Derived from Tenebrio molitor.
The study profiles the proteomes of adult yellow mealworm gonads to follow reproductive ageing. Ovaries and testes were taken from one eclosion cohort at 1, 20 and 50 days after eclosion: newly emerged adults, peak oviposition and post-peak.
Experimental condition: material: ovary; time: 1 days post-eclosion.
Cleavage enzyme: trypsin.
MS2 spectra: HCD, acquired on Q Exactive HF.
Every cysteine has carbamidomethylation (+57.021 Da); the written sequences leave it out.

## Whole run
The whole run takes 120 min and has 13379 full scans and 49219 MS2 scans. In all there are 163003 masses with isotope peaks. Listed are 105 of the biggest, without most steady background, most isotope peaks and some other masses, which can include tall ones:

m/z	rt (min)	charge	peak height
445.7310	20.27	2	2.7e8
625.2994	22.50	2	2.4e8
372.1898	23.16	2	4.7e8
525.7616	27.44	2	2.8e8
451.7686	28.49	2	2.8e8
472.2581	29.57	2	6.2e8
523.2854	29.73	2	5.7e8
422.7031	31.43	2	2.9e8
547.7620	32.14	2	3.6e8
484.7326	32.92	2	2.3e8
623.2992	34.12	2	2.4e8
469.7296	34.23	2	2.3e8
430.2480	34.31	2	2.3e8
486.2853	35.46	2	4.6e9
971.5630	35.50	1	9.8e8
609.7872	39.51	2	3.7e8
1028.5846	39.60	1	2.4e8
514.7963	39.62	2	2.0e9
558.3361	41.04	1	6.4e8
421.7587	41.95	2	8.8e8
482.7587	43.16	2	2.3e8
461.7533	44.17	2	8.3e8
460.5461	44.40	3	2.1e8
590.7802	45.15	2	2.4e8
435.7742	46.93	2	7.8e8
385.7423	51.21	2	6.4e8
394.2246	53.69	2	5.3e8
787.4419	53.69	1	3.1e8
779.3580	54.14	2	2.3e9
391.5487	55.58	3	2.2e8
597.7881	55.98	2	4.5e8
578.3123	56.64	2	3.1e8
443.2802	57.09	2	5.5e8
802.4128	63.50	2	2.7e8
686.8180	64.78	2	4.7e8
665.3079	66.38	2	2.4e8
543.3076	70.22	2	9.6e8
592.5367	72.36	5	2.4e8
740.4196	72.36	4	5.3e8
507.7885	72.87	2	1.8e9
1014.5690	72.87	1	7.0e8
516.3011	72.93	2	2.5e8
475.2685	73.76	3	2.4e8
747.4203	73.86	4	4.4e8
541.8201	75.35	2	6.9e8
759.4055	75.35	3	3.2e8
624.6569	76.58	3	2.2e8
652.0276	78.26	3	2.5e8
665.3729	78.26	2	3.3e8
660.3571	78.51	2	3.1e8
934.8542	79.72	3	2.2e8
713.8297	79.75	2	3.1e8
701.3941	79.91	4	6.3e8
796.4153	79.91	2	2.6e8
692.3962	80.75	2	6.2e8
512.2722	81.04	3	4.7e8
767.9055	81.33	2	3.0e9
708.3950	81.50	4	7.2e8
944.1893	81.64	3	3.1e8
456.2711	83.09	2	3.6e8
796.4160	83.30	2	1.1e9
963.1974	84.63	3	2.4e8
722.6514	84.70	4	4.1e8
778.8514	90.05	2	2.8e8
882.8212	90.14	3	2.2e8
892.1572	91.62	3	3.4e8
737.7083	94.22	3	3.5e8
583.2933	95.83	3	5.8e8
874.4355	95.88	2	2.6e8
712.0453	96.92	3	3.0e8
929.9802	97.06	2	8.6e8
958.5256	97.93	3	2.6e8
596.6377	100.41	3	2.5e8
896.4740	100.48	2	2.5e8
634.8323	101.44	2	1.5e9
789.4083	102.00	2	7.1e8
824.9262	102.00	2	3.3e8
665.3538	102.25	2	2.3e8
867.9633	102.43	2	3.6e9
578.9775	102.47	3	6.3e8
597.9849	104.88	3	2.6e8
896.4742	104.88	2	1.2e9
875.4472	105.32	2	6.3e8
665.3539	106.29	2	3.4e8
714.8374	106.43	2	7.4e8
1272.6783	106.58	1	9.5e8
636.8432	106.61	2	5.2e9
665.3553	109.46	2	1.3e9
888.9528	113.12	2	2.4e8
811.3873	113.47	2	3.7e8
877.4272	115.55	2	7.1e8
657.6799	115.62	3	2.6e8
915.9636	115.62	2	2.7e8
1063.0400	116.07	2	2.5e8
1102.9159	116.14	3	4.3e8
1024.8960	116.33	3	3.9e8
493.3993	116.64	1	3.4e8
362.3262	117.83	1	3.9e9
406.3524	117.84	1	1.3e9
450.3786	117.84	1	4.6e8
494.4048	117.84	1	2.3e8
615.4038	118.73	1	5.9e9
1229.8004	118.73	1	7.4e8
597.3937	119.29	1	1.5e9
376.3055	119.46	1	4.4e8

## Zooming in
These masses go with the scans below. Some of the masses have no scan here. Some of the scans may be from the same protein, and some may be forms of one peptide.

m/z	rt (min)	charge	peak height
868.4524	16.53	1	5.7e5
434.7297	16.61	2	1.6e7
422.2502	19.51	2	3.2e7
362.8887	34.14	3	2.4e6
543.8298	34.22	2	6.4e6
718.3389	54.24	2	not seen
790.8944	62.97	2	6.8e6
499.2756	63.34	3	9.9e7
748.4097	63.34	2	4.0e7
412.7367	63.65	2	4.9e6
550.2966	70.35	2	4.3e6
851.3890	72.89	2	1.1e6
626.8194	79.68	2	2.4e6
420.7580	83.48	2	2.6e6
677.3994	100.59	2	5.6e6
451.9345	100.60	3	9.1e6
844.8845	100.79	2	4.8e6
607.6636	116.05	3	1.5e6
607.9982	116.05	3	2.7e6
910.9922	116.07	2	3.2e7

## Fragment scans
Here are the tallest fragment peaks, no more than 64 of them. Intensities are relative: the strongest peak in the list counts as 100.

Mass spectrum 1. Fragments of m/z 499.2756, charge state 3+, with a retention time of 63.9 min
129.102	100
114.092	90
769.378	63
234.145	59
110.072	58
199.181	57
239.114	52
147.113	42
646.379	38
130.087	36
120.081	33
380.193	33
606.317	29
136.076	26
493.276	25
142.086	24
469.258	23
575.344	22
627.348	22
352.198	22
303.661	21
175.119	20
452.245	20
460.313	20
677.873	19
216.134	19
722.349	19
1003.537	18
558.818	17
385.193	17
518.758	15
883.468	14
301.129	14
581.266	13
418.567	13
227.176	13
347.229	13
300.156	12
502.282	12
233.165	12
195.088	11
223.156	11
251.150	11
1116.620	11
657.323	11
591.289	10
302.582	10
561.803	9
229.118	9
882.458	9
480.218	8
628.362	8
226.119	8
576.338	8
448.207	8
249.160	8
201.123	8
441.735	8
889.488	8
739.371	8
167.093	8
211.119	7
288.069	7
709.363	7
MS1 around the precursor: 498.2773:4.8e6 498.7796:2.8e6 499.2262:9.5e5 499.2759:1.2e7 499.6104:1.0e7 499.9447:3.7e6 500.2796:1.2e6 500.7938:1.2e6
Assignments: Imm-H (110.072), a1 (114.092), y1-H2O (129.102), y1-NH3 (130.087), b1 (142.086), y1 (147.113), LL-CO internal (199.181), LS internal (201.123), TH-CO internal (211.119), y2-H2O (216.134), HI-CO internal (223.156), LL internal (227.176), DL internal (229.118), y2 (234.145), TH internal (239.114), HI internal (251.150), ADL internal (300.156), y3 (347.229), a3 (352.198), b3 (380.193), y11^3 (418.567), b8-H2O^2 (452.245), y4 (460.313), HIND internal (480.218), b4 (493.276), y9^2 (502.282), b9^2 (518.758), y10^2 (558.818), y5 (575.344), y11^2 (627.348), y6-H2O (628.362), y6 (646.379), y12^2 (677.873), b6 (722.349), y9 (1003.537), y10 (1116.620)
ID: [+42.0106]-VTHINDKADLLSK
Conf.: high

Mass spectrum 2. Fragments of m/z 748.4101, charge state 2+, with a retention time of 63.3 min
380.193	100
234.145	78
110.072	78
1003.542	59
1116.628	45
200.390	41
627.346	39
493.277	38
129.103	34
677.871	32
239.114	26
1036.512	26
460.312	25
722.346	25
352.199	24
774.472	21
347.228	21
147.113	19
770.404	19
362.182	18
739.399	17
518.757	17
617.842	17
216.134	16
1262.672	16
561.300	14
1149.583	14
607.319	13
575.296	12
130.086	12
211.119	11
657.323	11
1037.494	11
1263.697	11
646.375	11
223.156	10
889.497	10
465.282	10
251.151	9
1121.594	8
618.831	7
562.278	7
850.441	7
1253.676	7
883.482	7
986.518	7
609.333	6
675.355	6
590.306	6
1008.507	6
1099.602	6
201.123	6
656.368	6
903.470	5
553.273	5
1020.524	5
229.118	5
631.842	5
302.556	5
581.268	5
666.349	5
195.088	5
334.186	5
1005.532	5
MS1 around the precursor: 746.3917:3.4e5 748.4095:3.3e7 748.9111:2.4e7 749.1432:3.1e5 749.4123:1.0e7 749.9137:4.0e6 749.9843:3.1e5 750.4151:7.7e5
The same neutral mass as scan 1, at another charge. Shared peaks include that scan's y2, y3, y4, y6, y9, y10, y11^2 and y12^2.
Assignments: Imm-H (110.072), y1-H2O (129.103), y1-NH3 (130.086), y1 (147.113), LS internal (201.123), TH-CO internal (211.119), y2-H2O (216.134), HI-CO internal (223.156), DL internal (229.118), y2 (234.145), TH internal (239.114), HI internal (251.151), y3 (347.228), a3 (352.199), b3-H2O (362.182), b3 (380.193), y4 (460.312), a4 (465.282), b4 (493.277), b9^2 (518.757), b10^2 (575.296), b5 (607.319), y11-NH3^2 (618.831), y11^2 (627.346), b11^2 (631.842), y6 (646.375), b12-H2O^2 (666.349), b12^2 (675.355), y12^2 (677.871), b6 (722.346), prec-H2O^2 (739.399), y7 (774.472), b7 (850.441), y8 (889.497), b8-H2O (903.470), y9-NH3 (986.518), y9 (1003.542), a9 (1008.507), b9 (1036.512), y10-NH3 (1099.602), y10 (1116.628), a10 (1121.594), b10 (1149.583), y11 (1253.676), b11 (1262.672)
ID: [+42.0106]-VTHINDKADLLSK
Conf.: high

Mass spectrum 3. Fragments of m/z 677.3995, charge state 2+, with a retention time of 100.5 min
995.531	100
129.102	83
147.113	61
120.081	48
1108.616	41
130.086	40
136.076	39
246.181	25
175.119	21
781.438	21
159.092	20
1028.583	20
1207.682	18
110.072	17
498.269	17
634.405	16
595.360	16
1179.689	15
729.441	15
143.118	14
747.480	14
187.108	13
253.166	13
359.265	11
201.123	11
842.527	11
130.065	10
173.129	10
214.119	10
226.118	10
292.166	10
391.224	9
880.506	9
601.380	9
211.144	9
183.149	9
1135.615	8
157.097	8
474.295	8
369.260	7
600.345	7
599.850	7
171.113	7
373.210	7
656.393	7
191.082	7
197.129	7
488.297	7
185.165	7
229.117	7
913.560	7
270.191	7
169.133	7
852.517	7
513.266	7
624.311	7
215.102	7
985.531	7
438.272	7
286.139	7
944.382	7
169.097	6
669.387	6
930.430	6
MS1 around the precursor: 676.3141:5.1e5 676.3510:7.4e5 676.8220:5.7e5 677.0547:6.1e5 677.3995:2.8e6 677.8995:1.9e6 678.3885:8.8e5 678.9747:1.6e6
Assignments: y1-H2O (129.102), y1-NH3 (130.086), y1 (147.113), Imm-W (159.092), VP-CO internal (169.133), VD-CO internal (187.108), VP internal (197.129), DL-CO internal (201.123), VD internal (215.102), DL internal (229.117), y2 (246.181), b2-NH3 (253.166), b2 (270.191), y3 (359.265), b3 (369.260), b6^2 (391.224), y4 (474.295), b8^2 (498.269), b5 (595.360), b6 (781.438), b7 (880.506), y8 (985.531), b8 (995.531), b9 (1108.616), a10 (1179.689), b10 (1207.682)
ID: LRVPEWVDLVK
Conf.: high

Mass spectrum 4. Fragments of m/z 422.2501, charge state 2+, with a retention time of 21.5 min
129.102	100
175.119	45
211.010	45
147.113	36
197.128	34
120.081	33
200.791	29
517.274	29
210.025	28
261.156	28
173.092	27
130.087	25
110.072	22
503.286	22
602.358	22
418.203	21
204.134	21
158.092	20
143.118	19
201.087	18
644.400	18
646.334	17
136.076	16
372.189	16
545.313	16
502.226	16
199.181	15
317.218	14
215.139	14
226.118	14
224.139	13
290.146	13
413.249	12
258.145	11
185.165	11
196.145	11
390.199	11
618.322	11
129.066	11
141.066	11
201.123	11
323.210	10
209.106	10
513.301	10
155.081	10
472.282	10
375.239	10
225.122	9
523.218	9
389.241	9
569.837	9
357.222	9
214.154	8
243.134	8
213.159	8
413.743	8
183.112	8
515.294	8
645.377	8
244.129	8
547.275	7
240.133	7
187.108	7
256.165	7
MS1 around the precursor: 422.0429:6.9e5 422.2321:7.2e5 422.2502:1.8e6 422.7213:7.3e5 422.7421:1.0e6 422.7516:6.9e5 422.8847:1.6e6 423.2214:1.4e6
Assignments: y1-H2O (129.102), y1-NH3 (130.087), y1 (147.113), a2 (214.154), b2-H2O (224.139), b2-NH3 (225.122), y2-NH3 (244.129), y2 (261.156), b3-H2O (323.210), y3-H2O (372.189), y3 (390.199), prec-H2O^2 (413.249), y4 (503.286)
ID: QLVLENK
Conf.: high

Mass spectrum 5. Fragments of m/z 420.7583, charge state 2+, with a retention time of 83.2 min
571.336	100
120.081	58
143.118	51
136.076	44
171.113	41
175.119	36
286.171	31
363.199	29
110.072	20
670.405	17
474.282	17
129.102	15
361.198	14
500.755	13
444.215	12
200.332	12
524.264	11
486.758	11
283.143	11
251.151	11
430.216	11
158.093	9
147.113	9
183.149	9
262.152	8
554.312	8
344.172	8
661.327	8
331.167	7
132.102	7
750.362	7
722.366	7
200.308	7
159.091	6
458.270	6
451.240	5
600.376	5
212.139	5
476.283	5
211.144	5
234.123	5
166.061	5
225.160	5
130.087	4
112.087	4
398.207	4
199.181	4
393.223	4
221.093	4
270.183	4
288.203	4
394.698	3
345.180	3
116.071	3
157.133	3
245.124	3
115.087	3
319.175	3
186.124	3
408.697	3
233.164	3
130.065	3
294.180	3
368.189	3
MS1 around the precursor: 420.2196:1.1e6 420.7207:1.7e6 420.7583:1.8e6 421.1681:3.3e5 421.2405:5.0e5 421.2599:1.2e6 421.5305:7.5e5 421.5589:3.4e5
Assignments: Imm-R-NH3 (112.087), a2 (143.118), y1-NH3 (158.093), Imm-W (159.091), b2 (171.113), y1 (175.119), PL-CO internal (183.149), PL internal (211.144), b3 (270.183), y4^2 (286.171), y2-NH3 (344.172), y2 (361.198), y3 (474.282), y4-NH3 (554.312), y4 (571.336), y5 (670.405)
ID: GIVPLWR
Conf.: high

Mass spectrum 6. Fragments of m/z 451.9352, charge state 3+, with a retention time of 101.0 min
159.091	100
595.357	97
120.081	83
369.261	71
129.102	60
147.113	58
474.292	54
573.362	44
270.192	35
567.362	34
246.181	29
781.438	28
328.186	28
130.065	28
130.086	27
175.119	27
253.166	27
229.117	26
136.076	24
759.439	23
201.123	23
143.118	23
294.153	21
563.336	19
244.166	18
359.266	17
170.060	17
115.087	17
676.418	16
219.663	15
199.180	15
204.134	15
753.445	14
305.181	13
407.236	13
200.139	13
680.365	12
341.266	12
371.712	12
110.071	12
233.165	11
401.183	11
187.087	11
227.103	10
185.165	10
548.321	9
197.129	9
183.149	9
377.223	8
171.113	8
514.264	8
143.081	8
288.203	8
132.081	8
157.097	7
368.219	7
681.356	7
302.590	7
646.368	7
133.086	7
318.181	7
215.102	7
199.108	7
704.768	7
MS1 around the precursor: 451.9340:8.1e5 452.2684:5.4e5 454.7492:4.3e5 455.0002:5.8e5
The same neutral mass as scan 3, at another charge. Recurring here: that scan's b2, b3, b5, b6, y1, y2, y3 and y4.
Assignments: y1-H2O (129.102), y1-NH3 (130.086), y1 (147.113), Imm-W (159.091), VP internal (197.129), PE-CO internal (199.108), DL-CO internal (201.123), VD internal (215.102), PE internal (227.103), DL internal (229.117), y2 (246.181), b2-NH3 (253.166), b2 (270.192), VDL internal (328.186), a3 (341.266), y3 (359.266), b3 (369.261), y6-NH3^2 (371.712), WVD internal (401.183), y4 (474.292), WVDL internal (514.264), a5 (567.362), y5 (573.362), b5 (595.357), a6 (753.445), y6 (759.439), b6 (781.438)
ID: LRVPEWVDLVK
Conf.: high

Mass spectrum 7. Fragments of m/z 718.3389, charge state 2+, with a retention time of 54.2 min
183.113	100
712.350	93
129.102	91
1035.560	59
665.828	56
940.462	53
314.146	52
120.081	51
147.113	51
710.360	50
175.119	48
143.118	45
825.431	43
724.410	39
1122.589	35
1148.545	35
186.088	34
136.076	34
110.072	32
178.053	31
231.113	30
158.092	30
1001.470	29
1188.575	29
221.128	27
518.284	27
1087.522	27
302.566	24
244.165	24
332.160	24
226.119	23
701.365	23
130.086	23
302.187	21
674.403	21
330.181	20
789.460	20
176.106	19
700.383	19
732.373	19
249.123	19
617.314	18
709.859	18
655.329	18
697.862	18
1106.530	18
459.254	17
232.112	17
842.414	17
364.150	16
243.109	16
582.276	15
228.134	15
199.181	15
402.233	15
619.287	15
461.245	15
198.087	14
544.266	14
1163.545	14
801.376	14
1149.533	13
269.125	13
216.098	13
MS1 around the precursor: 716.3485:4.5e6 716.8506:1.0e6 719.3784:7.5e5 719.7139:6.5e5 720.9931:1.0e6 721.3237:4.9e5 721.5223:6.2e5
Assignments: no ion series assigned
ID: no reliable match

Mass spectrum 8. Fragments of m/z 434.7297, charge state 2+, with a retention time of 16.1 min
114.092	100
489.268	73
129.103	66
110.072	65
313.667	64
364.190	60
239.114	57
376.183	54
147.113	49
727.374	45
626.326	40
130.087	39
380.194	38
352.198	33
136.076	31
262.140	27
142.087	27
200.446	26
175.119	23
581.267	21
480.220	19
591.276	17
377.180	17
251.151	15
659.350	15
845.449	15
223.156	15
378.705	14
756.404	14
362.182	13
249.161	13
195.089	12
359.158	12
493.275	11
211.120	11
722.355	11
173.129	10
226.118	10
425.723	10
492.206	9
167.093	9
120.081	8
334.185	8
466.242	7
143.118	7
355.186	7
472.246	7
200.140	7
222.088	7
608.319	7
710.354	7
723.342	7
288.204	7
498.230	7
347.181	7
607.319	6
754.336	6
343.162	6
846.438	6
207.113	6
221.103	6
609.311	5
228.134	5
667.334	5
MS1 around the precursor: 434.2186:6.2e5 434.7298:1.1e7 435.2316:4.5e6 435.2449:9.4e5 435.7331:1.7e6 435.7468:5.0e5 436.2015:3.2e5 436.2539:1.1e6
Relative to scan 1, this peptide measures about 627.36 Da lighter. The peaks in common include that scan's b1, b3, b4, b6 and y1. Shifted by that mass, divided by the ion's charge: that scan's y9 to 376.183 (y3 here), y10 to 489.268 (y4 here), y11^2 to 313.667 (y5^2 here), y12^2 to 364.190 (y6^2 here).
Assignments: Imm-H (110.072), a1 (114.092), y1-H2O (129.103), y1-NH3 (130.087), b1 (142.087), y1 (147.113), IN-CO internal (200.140), TH-CO internal (211.120), TH-H2O internal (221.103), HI-CO internal (223.156), IN internal (228.134), TH internal (239.114), HI internal (251.151), y2 (262.140), y5^2 (313.667), IND internal (343.162), a3 (352.198), y6-H2O^2 (355.186), y3-NH3 (359.158), b3-H2O (362.182), y6^2 (364.190), y3 (376.183), b3 (380.194), prec-H2O^2 (425.723), THIN internal (466.242), HIND internal (480.220), y4 (489.268), b4 (493.275), b5 (607.319), y5-H2O (608.319), y5 (626.326), y6-NH3 (710.354), b6 (722.355), y6 (727.374)
ID: [+42.0106]-VTHINDK
Conf.: high

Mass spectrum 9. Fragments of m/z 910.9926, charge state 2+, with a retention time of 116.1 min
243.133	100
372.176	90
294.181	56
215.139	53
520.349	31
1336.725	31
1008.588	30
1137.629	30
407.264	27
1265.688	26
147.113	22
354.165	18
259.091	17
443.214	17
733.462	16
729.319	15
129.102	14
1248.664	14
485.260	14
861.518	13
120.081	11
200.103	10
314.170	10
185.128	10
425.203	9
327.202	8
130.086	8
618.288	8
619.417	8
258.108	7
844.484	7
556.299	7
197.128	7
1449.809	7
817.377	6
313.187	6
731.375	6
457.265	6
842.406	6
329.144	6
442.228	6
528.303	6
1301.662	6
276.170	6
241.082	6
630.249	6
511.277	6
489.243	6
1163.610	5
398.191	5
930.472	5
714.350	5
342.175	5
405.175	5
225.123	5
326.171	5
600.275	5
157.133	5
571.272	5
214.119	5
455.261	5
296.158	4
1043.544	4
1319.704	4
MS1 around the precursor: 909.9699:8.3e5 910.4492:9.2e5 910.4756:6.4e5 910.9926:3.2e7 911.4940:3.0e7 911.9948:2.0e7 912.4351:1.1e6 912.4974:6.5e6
Assignments: Imm-F (120.081), y1-H2O (129.102), y1-NH3 (130.086), y1 (147.113), LA-CO internal (157.133), LA internal (185.128), AQ internal (200.103), NV internal (214.119), a2 (215.139), b2-H2O (225.123), EE-H2O internal (241.082), b2 (243.133), QE internal (258.108), EE internal (259.091), y2-H2O (276.170), y2 (294.181), ELA-H2O internal (296.158), LAQ internal (313.187), ELA internal (314.170), NVL internal (327.202), AQE internal (329.144), QNV internal (342.175), b3-H2O (354.165), b3 (372.176), QEF internal (405.175), y3 (407.264), ELAQ internal (442.228), EELA internal (443.214), QNVL internal (455.261), a4 (457.265), b4 (485.260), FQNV internal (489.243), y4 (520.349), a5 (528.303), b5 (556.299), y5 (619.417), y6 (733.462), y7 (861.518), y8 (1008.588), y9 (1137.629), y10-NH3 (1248.664), y10 (1265.688), y11-NH3 (1319.704), y11 (1336.725), y12 (1449.809)
ID: LEELAQEFQNVLIFK
Conf.: high

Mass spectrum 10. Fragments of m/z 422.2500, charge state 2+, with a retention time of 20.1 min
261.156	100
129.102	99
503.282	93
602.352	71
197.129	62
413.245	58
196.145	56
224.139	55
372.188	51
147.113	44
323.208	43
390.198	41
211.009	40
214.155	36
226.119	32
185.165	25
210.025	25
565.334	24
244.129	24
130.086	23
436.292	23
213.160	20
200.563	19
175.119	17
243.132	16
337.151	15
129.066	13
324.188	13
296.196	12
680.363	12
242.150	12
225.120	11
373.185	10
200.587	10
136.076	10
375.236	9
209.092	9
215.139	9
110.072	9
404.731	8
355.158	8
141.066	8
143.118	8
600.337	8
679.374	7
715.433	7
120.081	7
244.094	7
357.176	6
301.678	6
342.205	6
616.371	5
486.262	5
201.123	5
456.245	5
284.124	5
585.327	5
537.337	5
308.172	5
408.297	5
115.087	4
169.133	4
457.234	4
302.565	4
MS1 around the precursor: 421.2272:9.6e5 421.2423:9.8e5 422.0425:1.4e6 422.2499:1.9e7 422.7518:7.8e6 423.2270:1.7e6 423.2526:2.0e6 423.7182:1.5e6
Same precursor as scan 4. Shared peaks include scan 4's y1, y2, y3 and y4.
Assignments: y1-H2O (129.102), y1-NH3 (130.086), y1 (147.113), LV-CO internal (185.165), LV internal (213.160), a2 (214.155), LE-CO internal (215.139), b2-H2O (224.139), b2-NH3 (225.120), b2 (242.150), LE internal (243.132), EN internal (244.094), y2-NH3 (244.129), y2 (261.156), y5^2 (301.678), b3-H2O (323.208), b3-NH3 (324.188), VLE internal (342.205), LEN internal (357.176), y3-H2O (372.188), y3 (390.198), prec-H2O^2 (413.245), b4-H2O (436.292), VLEN internal (456.245), y4 (503.282), b5-H2O (565.334), y5-NH3 (585.327), y5 (602.352), b6-H2O (679.374), b6-NH3 (680.363), y6 (715.433)
ID: QLVLENK
Conf.: high

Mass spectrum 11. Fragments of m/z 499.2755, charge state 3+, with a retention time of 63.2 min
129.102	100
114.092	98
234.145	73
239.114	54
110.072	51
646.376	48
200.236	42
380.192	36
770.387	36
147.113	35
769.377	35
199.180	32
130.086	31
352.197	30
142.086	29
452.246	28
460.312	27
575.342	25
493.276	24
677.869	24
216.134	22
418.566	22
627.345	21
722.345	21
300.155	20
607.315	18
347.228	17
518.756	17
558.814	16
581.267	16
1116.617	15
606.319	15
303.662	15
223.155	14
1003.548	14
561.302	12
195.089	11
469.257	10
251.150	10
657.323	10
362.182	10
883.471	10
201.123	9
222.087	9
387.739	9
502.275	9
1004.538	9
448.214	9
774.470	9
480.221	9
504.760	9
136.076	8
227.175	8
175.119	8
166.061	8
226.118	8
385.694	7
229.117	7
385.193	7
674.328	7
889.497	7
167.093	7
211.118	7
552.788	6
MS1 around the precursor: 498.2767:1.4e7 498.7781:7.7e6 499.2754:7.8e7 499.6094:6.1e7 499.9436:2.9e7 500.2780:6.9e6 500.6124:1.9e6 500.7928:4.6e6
The same precursor as scan 1. The peaks in common include scan 1's y6, y9, y9^2, y10, y10^2, y11^2, y11^3 and y12^2.
Assignments: Imm-H (110.072), a1 (114.092), y1-H2O (129.102), y1-NH3 (130.086), b1 (142.086), y1 (147.113), LL-CO internal (199.180), LS internal (201.123), TH-CO internal (211.118), y2-H2O (216.134), HI-CO internal (223.155), LL internal (227.175), DL internal (229.117), y2 (234.145), TH internal (239.114), HI internal (251.150), ADL internal (300.155), y3 (347.228), a3 (352.197), b3-H2O (362.182), b3 (380.192), y7^2 (387.739), y11^3 (418.566), y12^3 (452.246), y4 (460.312), HIND internal (480.221), b4 (493.276), y9^2 (502.275), b9^2 (518.756), y10^2 (558.814), y5 (575.342), b5 (607.315), y11^2 (627.345), y6 (646.376), y12^2 (677.869), b6 (722.345), y7 (774.470), y8 (889.497), y9 (1003.548), y10 (1116.617)
ID: [+42.0106]-VTHINDKADLLSK
Conf.: high

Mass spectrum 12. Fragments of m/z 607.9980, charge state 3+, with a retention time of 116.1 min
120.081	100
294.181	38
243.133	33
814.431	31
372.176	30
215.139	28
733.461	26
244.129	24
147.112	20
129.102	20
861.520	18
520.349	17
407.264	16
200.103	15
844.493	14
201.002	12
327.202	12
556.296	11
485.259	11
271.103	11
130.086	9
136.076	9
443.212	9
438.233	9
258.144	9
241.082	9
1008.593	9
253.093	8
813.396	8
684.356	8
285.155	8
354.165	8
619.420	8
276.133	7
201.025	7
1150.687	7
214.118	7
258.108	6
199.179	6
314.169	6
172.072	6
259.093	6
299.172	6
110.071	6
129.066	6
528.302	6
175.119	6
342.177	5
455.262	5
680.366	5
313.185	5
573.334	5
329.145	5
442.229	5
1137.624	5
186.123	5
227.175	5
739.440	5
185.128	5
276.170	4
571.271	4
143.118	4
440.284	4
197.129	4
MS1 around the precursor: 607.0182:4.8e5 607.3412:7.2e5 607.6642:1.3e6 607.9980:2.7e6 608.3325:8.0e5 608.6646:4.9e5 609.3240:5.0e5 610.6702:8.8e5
Assignments: Imm-F (120.081), y1-H2O (129.102), y1-NH3 (130.086), y1 (147.112), LA internal (185.128), NV-CO internal (186.123), LI-CO internal (199.179), AQ internal (200.103), NV internal (214.118), a2 (215.139), LI internal (227.175), EE-H2O internal (241.082), b2 (243.133), QE internal (258.108), EE internal (259.093), FQ internal (276.133), y2-H2O (276.170), y2 (294.181), LAQ internal (313.185), ELA internal (314.169), NVL internal (327.202), AQE internal (329.145), QNV internal (342.177), b3-H2O (354.165), b3 (372.176), y3 (407.264), NVLI internal (440.284), ELAQ internal (442.229), EELA internal (443.212), QNVL internal (455.262), b4 (485.259), y4 (520.349), a5 (528.302), b5 (556.296), y5 (619.420), b6 (684.356), y6 (733.461), b7 (813.396), y7-NH3 (844.493), y7 (861.520), y8 (1008.593), y9 (1137.624)
ID: LEELAQEFQNVLIFK picked at isotope +1
Conf.: high

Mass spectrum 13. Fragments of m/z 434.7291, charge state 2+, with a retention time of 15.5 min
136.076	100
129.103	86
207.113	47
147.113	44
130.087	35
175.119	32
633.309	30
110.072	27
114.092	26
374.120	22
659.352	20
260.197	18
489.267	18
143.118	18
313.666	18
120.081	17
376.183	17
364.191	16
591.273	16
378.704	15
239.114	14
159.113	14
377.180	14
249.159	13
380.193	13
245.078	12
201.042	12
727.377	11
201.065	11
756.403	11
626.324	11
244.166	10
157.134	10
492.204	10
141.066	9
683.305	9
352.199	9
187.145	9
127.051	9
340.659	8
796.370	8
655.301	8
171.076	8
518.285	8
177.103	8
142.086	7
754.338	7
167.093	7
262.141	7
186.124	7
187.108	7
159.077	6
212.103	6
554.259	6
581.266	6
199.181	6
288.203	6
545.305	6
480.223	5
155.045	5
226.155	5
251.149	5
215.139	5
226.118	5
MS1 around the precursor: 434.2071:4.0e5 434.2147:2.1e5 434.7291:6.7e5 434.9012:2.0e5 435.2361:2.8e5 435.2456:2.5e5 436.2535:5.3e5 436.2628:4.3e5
Same precursor as scan 8. The peaks in common include scan 8's y1, y2, y3, y4, y5, y5^2, y6 and y6^2.
Assignments: Imm-H (110.072), a1 (114.092), y1-H2O (129.103), y1-NH3 (130.087), b1 (142.086), y1 (147.113), a2 (215.139), y2 (262.141), y5^2 (313.666), a3 (352.199), y6^2 (364.191), y3 (376.183), b3 (380.193), HIND internal (480.223), y4 (489.267), y5 (626.324), y6 (727.377)
ID: [+42.0106]-VTHINDK
Conf.: high

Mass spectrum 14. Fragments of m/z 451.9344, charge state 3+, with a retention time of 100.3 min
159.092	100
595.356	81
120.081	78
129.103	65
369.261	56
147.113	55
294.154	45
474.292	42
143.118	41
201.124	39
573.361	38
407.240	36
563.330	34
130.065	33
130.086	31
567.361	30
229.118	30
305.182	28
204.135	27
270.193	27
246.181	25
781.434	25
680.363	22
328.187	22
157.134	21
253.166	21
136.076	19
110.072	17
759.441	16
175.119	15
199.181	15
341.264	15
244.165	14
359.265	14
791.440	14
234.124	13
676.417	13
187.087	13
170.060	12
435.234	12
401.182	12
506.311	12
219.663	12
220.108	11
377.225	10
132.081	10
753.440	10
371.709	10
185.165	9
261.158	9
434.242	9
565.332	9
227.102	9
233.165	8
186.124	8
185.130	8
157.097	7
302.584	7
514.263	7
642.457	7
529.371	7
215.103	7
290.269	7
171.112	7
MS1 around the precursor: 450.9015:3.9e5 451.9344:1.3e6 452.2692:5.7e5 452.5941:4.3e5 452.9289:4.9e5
Same precursor as scan 6. Shared peaks include that scan's b5, b6, y1, y2, y3, y4, y5 and y6.
Assignments: y1-H2O (129.103), y1-NH3 (130.086), y1 (147.113), Imm-W (159.092), y2 (246.181), b2-NH3 (253.166), b2 (270.193), VDL internal (328.187), a3 (341.264), y3 (359.265), b3 (369.261), y6-NH3^2 (371.709), WVD internal (401.182), y4 (474.292), WVDL internal (514.263), a5 (567.361), y5 (573.361), b5 (595.356), a6 (753.440), y6 (759.441), b6 (781.434)
ID: LRVPEWVDLVK
Conf.: high

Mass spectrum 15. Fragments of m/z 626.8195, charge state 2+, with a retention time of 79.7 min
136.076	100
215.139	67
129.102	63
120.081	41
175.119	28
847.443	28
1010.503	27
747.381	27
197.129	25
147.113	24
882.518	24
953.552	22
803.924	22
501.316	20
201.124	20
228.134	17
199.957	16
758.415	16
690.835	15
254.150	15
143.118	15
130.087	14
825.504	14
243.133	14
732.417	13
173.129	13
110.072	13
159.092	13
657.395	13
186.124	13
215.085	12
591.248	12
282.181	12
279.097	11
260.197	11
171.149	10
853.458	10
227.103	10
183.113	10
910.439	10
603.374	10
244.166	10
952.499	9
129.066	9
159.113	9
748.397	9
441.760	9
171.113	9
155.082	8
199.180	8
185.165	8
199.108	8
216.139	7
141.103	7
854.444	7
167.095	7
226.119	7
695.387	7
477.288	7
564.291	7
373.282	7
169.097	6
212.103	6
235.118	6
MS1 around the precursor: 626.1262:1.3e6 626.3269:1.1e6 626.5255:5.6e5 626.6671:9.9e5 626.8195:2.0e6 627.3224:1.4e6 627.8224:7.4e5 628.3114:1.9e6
Assignments: y1-H2O (129.102), y1-NH3 (130.087), Imm-Y (136.076), y1 (147.113), a2 (215.139), b2 (243.133), y2 (260.197), y3 (373.282), y5 (603.374), y6 (732.417), y7 (847.443), y8 (1010.503)
ID: EIYDETELLK
Conf.: high

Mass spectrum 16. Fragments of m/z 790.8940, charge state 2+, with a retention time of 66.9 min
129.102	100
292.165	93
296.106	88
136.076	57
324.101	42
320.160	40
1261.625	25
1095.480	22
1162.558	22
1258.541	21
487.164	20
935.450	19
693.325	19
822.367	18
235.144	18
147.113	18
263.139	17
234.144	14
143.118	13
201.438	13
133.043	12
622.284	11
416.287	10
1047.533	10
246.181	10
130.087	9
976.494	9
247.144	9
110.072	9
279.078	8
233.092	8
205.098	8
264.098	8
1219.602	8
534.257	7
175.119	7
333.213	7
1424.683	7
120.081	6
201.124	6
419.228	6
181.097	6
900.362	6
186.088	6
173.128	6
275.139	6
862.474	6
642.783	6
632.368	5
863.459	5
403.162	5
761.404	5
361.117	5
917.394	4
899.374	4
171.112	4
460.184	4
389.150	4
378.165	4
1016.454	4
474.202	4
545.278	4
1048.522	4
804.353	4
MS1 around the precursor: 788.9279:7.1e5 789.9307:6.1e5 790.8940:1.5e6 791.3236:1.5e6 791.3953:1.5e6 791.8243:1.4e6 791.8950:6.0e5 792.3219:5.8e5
Assignments: no ion series assigned
ID: unknown

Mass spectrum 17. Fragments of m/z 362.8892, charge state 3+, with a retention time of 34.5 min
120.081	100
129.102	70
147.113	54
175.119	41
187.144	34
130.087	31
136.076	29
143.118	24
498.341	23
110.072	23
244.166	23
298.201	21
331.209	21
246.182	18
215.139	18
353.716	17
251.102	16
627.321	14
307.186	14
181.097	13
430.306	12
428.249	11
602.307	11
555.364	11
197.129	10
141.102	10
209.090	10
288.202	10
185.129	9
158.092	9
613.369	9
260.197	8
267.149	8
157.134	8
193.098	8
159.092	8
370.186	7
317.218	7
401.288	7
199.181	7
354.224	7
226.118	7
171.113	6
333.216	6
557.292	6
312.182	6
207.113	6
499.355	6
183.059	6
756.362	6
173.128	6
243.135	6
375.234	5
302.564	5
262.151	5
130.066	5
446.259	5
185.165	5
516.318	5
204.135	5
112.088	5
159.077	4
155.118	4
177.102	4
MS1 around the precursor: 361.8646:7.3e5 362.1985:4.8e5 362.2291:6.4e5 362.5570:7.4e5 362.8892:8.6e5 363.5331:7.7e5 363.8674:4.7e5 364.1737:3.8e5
Assignments: y1-H2O (129.102), y1-NH3 (130.087), y1 (147.113), y2 (260.197), y3 (317.218), y4-H2O (428.249), y4 (446.259)
ID: KALQSLEGLK
Conf.: fairly high

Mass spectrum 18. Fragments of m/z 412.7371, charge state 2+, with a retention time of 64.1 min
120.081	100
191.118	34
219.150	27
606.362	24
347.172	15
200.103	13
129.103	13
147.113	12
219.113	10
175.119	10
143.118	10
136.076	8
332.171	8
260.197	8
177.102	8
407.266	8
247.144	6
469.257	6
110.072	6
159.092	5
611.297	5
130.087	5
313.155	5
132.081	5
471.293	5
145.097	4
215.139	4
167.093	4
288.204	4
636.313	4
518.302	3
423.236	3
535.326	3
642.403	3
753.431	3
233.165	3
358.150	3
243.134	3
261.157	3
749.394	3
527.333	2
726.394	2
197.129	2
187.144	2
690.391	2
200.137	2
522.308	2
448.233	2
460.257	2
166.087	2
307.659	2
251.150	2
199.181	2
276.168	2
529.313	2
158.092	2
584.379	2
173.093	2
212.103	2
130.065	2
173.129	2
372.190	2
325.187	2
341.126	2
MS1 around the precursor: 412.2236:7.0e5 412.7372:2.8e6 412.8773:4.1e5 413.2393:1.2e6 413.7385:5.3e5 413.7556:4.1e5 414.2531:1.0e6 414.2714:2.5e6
Assignments: Imm-F (120.081), y1-H2O (129.103), y1-NH3 (130.087), y1 (147.113), a2 (191.118), AQ internal (200.103), b2 (219.113), y2 (260.197), FAQ internal (347.172), y3 (407.266), AQFL internal (460.257), y4-NH3 (518.302), y4 (535.326), y5 (606.362), y6 (753.431)
ID: AFAQFLK
Conf.: fairly high

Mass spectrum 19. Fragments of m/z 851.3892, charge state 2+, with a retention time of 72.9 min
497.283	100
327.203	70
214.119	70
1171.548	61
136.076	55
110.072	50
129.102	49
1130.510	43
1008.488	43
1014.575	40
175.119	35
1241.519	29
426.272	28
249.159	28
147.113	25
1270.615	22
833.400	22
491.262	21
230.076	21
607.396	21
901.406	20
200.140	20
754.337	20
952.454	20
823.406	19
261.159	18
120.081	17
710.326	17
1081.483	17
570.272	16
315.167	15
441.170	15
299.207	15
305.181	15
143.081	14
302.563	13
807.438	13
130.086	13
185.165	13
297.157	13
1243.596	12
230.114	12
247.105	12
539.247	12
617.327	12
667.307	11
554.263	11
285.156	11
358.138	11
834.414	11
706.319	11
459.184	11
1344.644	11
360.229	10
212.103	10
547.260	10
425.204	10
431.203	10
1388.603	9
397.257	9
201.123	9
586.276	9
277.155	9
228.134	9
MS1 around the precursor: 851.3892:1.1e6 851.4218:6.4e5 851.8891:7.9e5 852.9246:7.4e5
Assignments: Imm-F (120.081), y1-H2O (129.102), y1-NH3 (130.086), Imm-Y (136.076), y1 (147.113), b2 (230.076), b3 (358.138), y3 (425.204), b4-H2O (441.170), b4 (459.184), y4 (539.247), b5-H2O (554.263), y6 (667.307), y7 (754.337), y8 (901.406), y10 (1130.510), y11 (1243.596), y12 (1344.644)
ID: NDQTITQFSGANYDK
Conf.: high

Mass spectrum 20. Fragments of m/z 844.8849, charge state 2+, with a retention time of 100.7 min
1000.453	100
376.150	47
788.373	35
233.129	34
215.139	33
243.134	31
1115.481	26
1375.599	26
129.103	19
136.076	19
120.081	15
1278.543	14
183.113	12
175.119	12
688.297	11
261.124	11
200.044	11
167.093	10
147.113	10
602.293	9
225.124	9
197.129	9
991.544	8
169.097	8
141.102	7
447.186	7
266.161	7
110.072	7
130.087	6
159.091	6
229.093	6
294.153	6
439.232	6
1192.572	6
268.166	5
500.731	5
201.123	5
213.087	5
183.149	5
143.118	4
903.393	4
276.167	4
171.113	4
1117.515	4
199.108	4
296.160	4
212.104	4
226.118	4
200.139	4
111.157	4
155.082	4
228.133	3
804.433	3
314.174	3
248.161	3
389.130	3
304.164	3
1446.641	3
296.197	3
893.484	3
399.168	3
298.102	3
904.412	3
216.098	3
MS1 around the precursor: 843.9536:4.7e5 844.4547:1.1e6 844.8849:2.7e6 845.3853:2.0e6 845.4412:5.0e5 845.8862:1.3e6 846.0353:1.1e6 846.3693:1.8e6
Assignments: Imm-Y (136.076), AP-CO internal (141.102), Imm-W (159.091), AP internal (169.097), y1 (175.119), DP internal (213.087), a2 (215.139), b2-H2O (225.124), PY-CO internal (233.129), b2 (243.134), PY internal (261.124), y2 (276.167), b3-H2O (296.160), b3 (314.174), PYD internal (376.150), PDW internal (399.168), y3 (439.232), APYD internal (447.186), y7^2 (500.731), y4 (602.293), y10^2 (688.297), y5 (788.373), y6 (903.393), y7 (1000.453), y8 (1115.481), y9 (1278.543), y10 (1375.599), y11 (1446.641)
ID: ELAPYDPDWYYTR
Conf.: high

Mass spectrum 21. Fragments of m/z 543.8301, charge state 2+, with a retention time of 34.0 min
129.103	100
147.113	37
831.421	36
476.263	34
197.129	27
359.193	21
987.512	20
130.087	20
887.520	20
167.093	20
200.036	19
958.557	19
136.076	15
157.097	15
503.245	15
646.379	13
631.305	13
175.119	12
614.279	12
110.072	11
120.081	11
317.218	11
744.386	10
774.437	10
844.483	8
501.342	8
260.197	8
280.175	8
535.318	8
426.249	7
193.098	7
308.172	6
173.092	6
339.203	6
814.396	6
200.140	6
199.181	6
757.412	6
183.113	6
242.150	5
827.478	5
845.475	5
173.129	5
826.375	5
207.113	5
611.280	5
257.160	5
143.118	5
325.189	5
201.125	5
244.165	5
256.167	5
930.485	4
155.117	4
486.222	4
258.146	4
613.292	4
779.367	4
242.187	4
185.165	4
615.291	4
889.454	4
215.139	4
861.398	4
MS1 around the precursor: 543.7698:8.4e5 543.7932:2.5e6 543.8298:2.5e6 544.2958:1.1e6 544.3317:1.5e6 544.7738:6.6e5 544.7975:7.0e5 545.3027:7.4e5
The same neutral mass as scan 17, at another charge and at about the same time. The peaks in common include scan 17's y1, y2 and y3.
Assignments: y1-H2O (129.103), y1-NH3 (130.087), y1 (147.113), b2-NH3 (183.113), b2 (200.140), y2-H2O (242.187), y2 (260.197), y5^2 (280.175), y3 (317.218), prec-NH3^2 (535.318), y6 (646.379), y7-NH3 (757.412), y7 (774.437), y8 (887.520), y9 (958.557)
ID: KALQSLEGLK
Conf.: high

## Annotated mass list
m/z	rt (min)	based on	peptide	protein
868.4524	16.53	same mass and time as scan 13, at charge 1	[+42.0106]-VTHINDK	Thioredoxin (A0A678NWD1)
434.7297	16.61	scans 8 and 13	[+42.0106]-VTHINDK	Thioredoxin (A0A678NWD1)
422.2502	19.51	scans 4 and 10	QLVLENK	Thioredoxin (A0A678NWD1)
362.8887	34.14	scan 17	KALQSLEGLK	40S ribosomal protein S19a (A0A8J6LIV2)
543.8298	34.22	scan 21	KALQSLEGLK	40S ribosomal protein S19a (A0A8J6LIV2)
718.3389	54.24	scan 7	unlabelled	-
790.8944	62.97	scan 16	unlabelled	-
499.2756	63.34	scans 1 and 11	[+42.0106]-VTHINDKADLLSK	Thioredoxin (A0A678NWD1)
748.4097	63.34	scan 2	[+42.0106]-VTHINDKADLLSK	Thioredoxin (A0A678NWD1)
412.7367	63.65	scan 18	AFAQFLK	40S ribosomal protein S19a (A0A8J6LIV2)
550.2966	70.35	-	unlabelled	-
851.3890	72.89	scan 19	NDQTITQFSGANYDK	Thioredoxin (A0A678NWD1)
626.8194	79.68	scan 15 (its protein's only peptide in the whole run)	EIYDETELLK	Eukaryotic translation initiation factor 3 subunit E (A0A8J6LA27) (rests on one peptide)
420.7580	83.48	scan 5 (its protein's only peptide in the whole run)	GIVPLWR	Radial spoke head 1 homolog (A0A8J6HC66) (rests on one peptide)
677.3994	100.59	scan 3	LRVPEWVDLVK	40S ribosomal protein S19a (A0A8J6LIV2)
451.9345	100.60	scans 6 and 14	LRVPEWVDLVK	40S ribosomal protein S19a (A0A8J6LIV2)
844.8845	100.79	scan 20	ELAPYDPDWYYTR	40S ribosomal protein S19a (A0A8J6LIV2)
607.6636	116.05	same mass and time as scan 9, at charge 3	LEELAQEFQNVLIFK	Thioredoxin (A0A678NWD1)
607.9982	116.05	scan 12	LEELAQEFQNVLIFK picked at isotope +1	Thioredoxin (A0A678NWD1)
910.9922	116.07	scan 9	LEELAQEFQNVLIFK	Thioredoxin (A0A678NWD1)

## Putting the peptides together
- Scans 1, 2, 4, 8, 9, 10, 11, 12, 13 and 19: 5 peptides of Thioredoxin (A0A678NWD1). These scans cover residues 2-14, 42-56, 82-96 and 99-105 of its 105 residues.
- Scans 3, 6, 14, 17, 18, 20 and 21: 4 peptides of 40S ribosomal protein S19a (GEV33_007416, A0A8J6LIV2). These scans cover residues 17-23, 28-38, 44-56 and 102-111 of its 153 residues.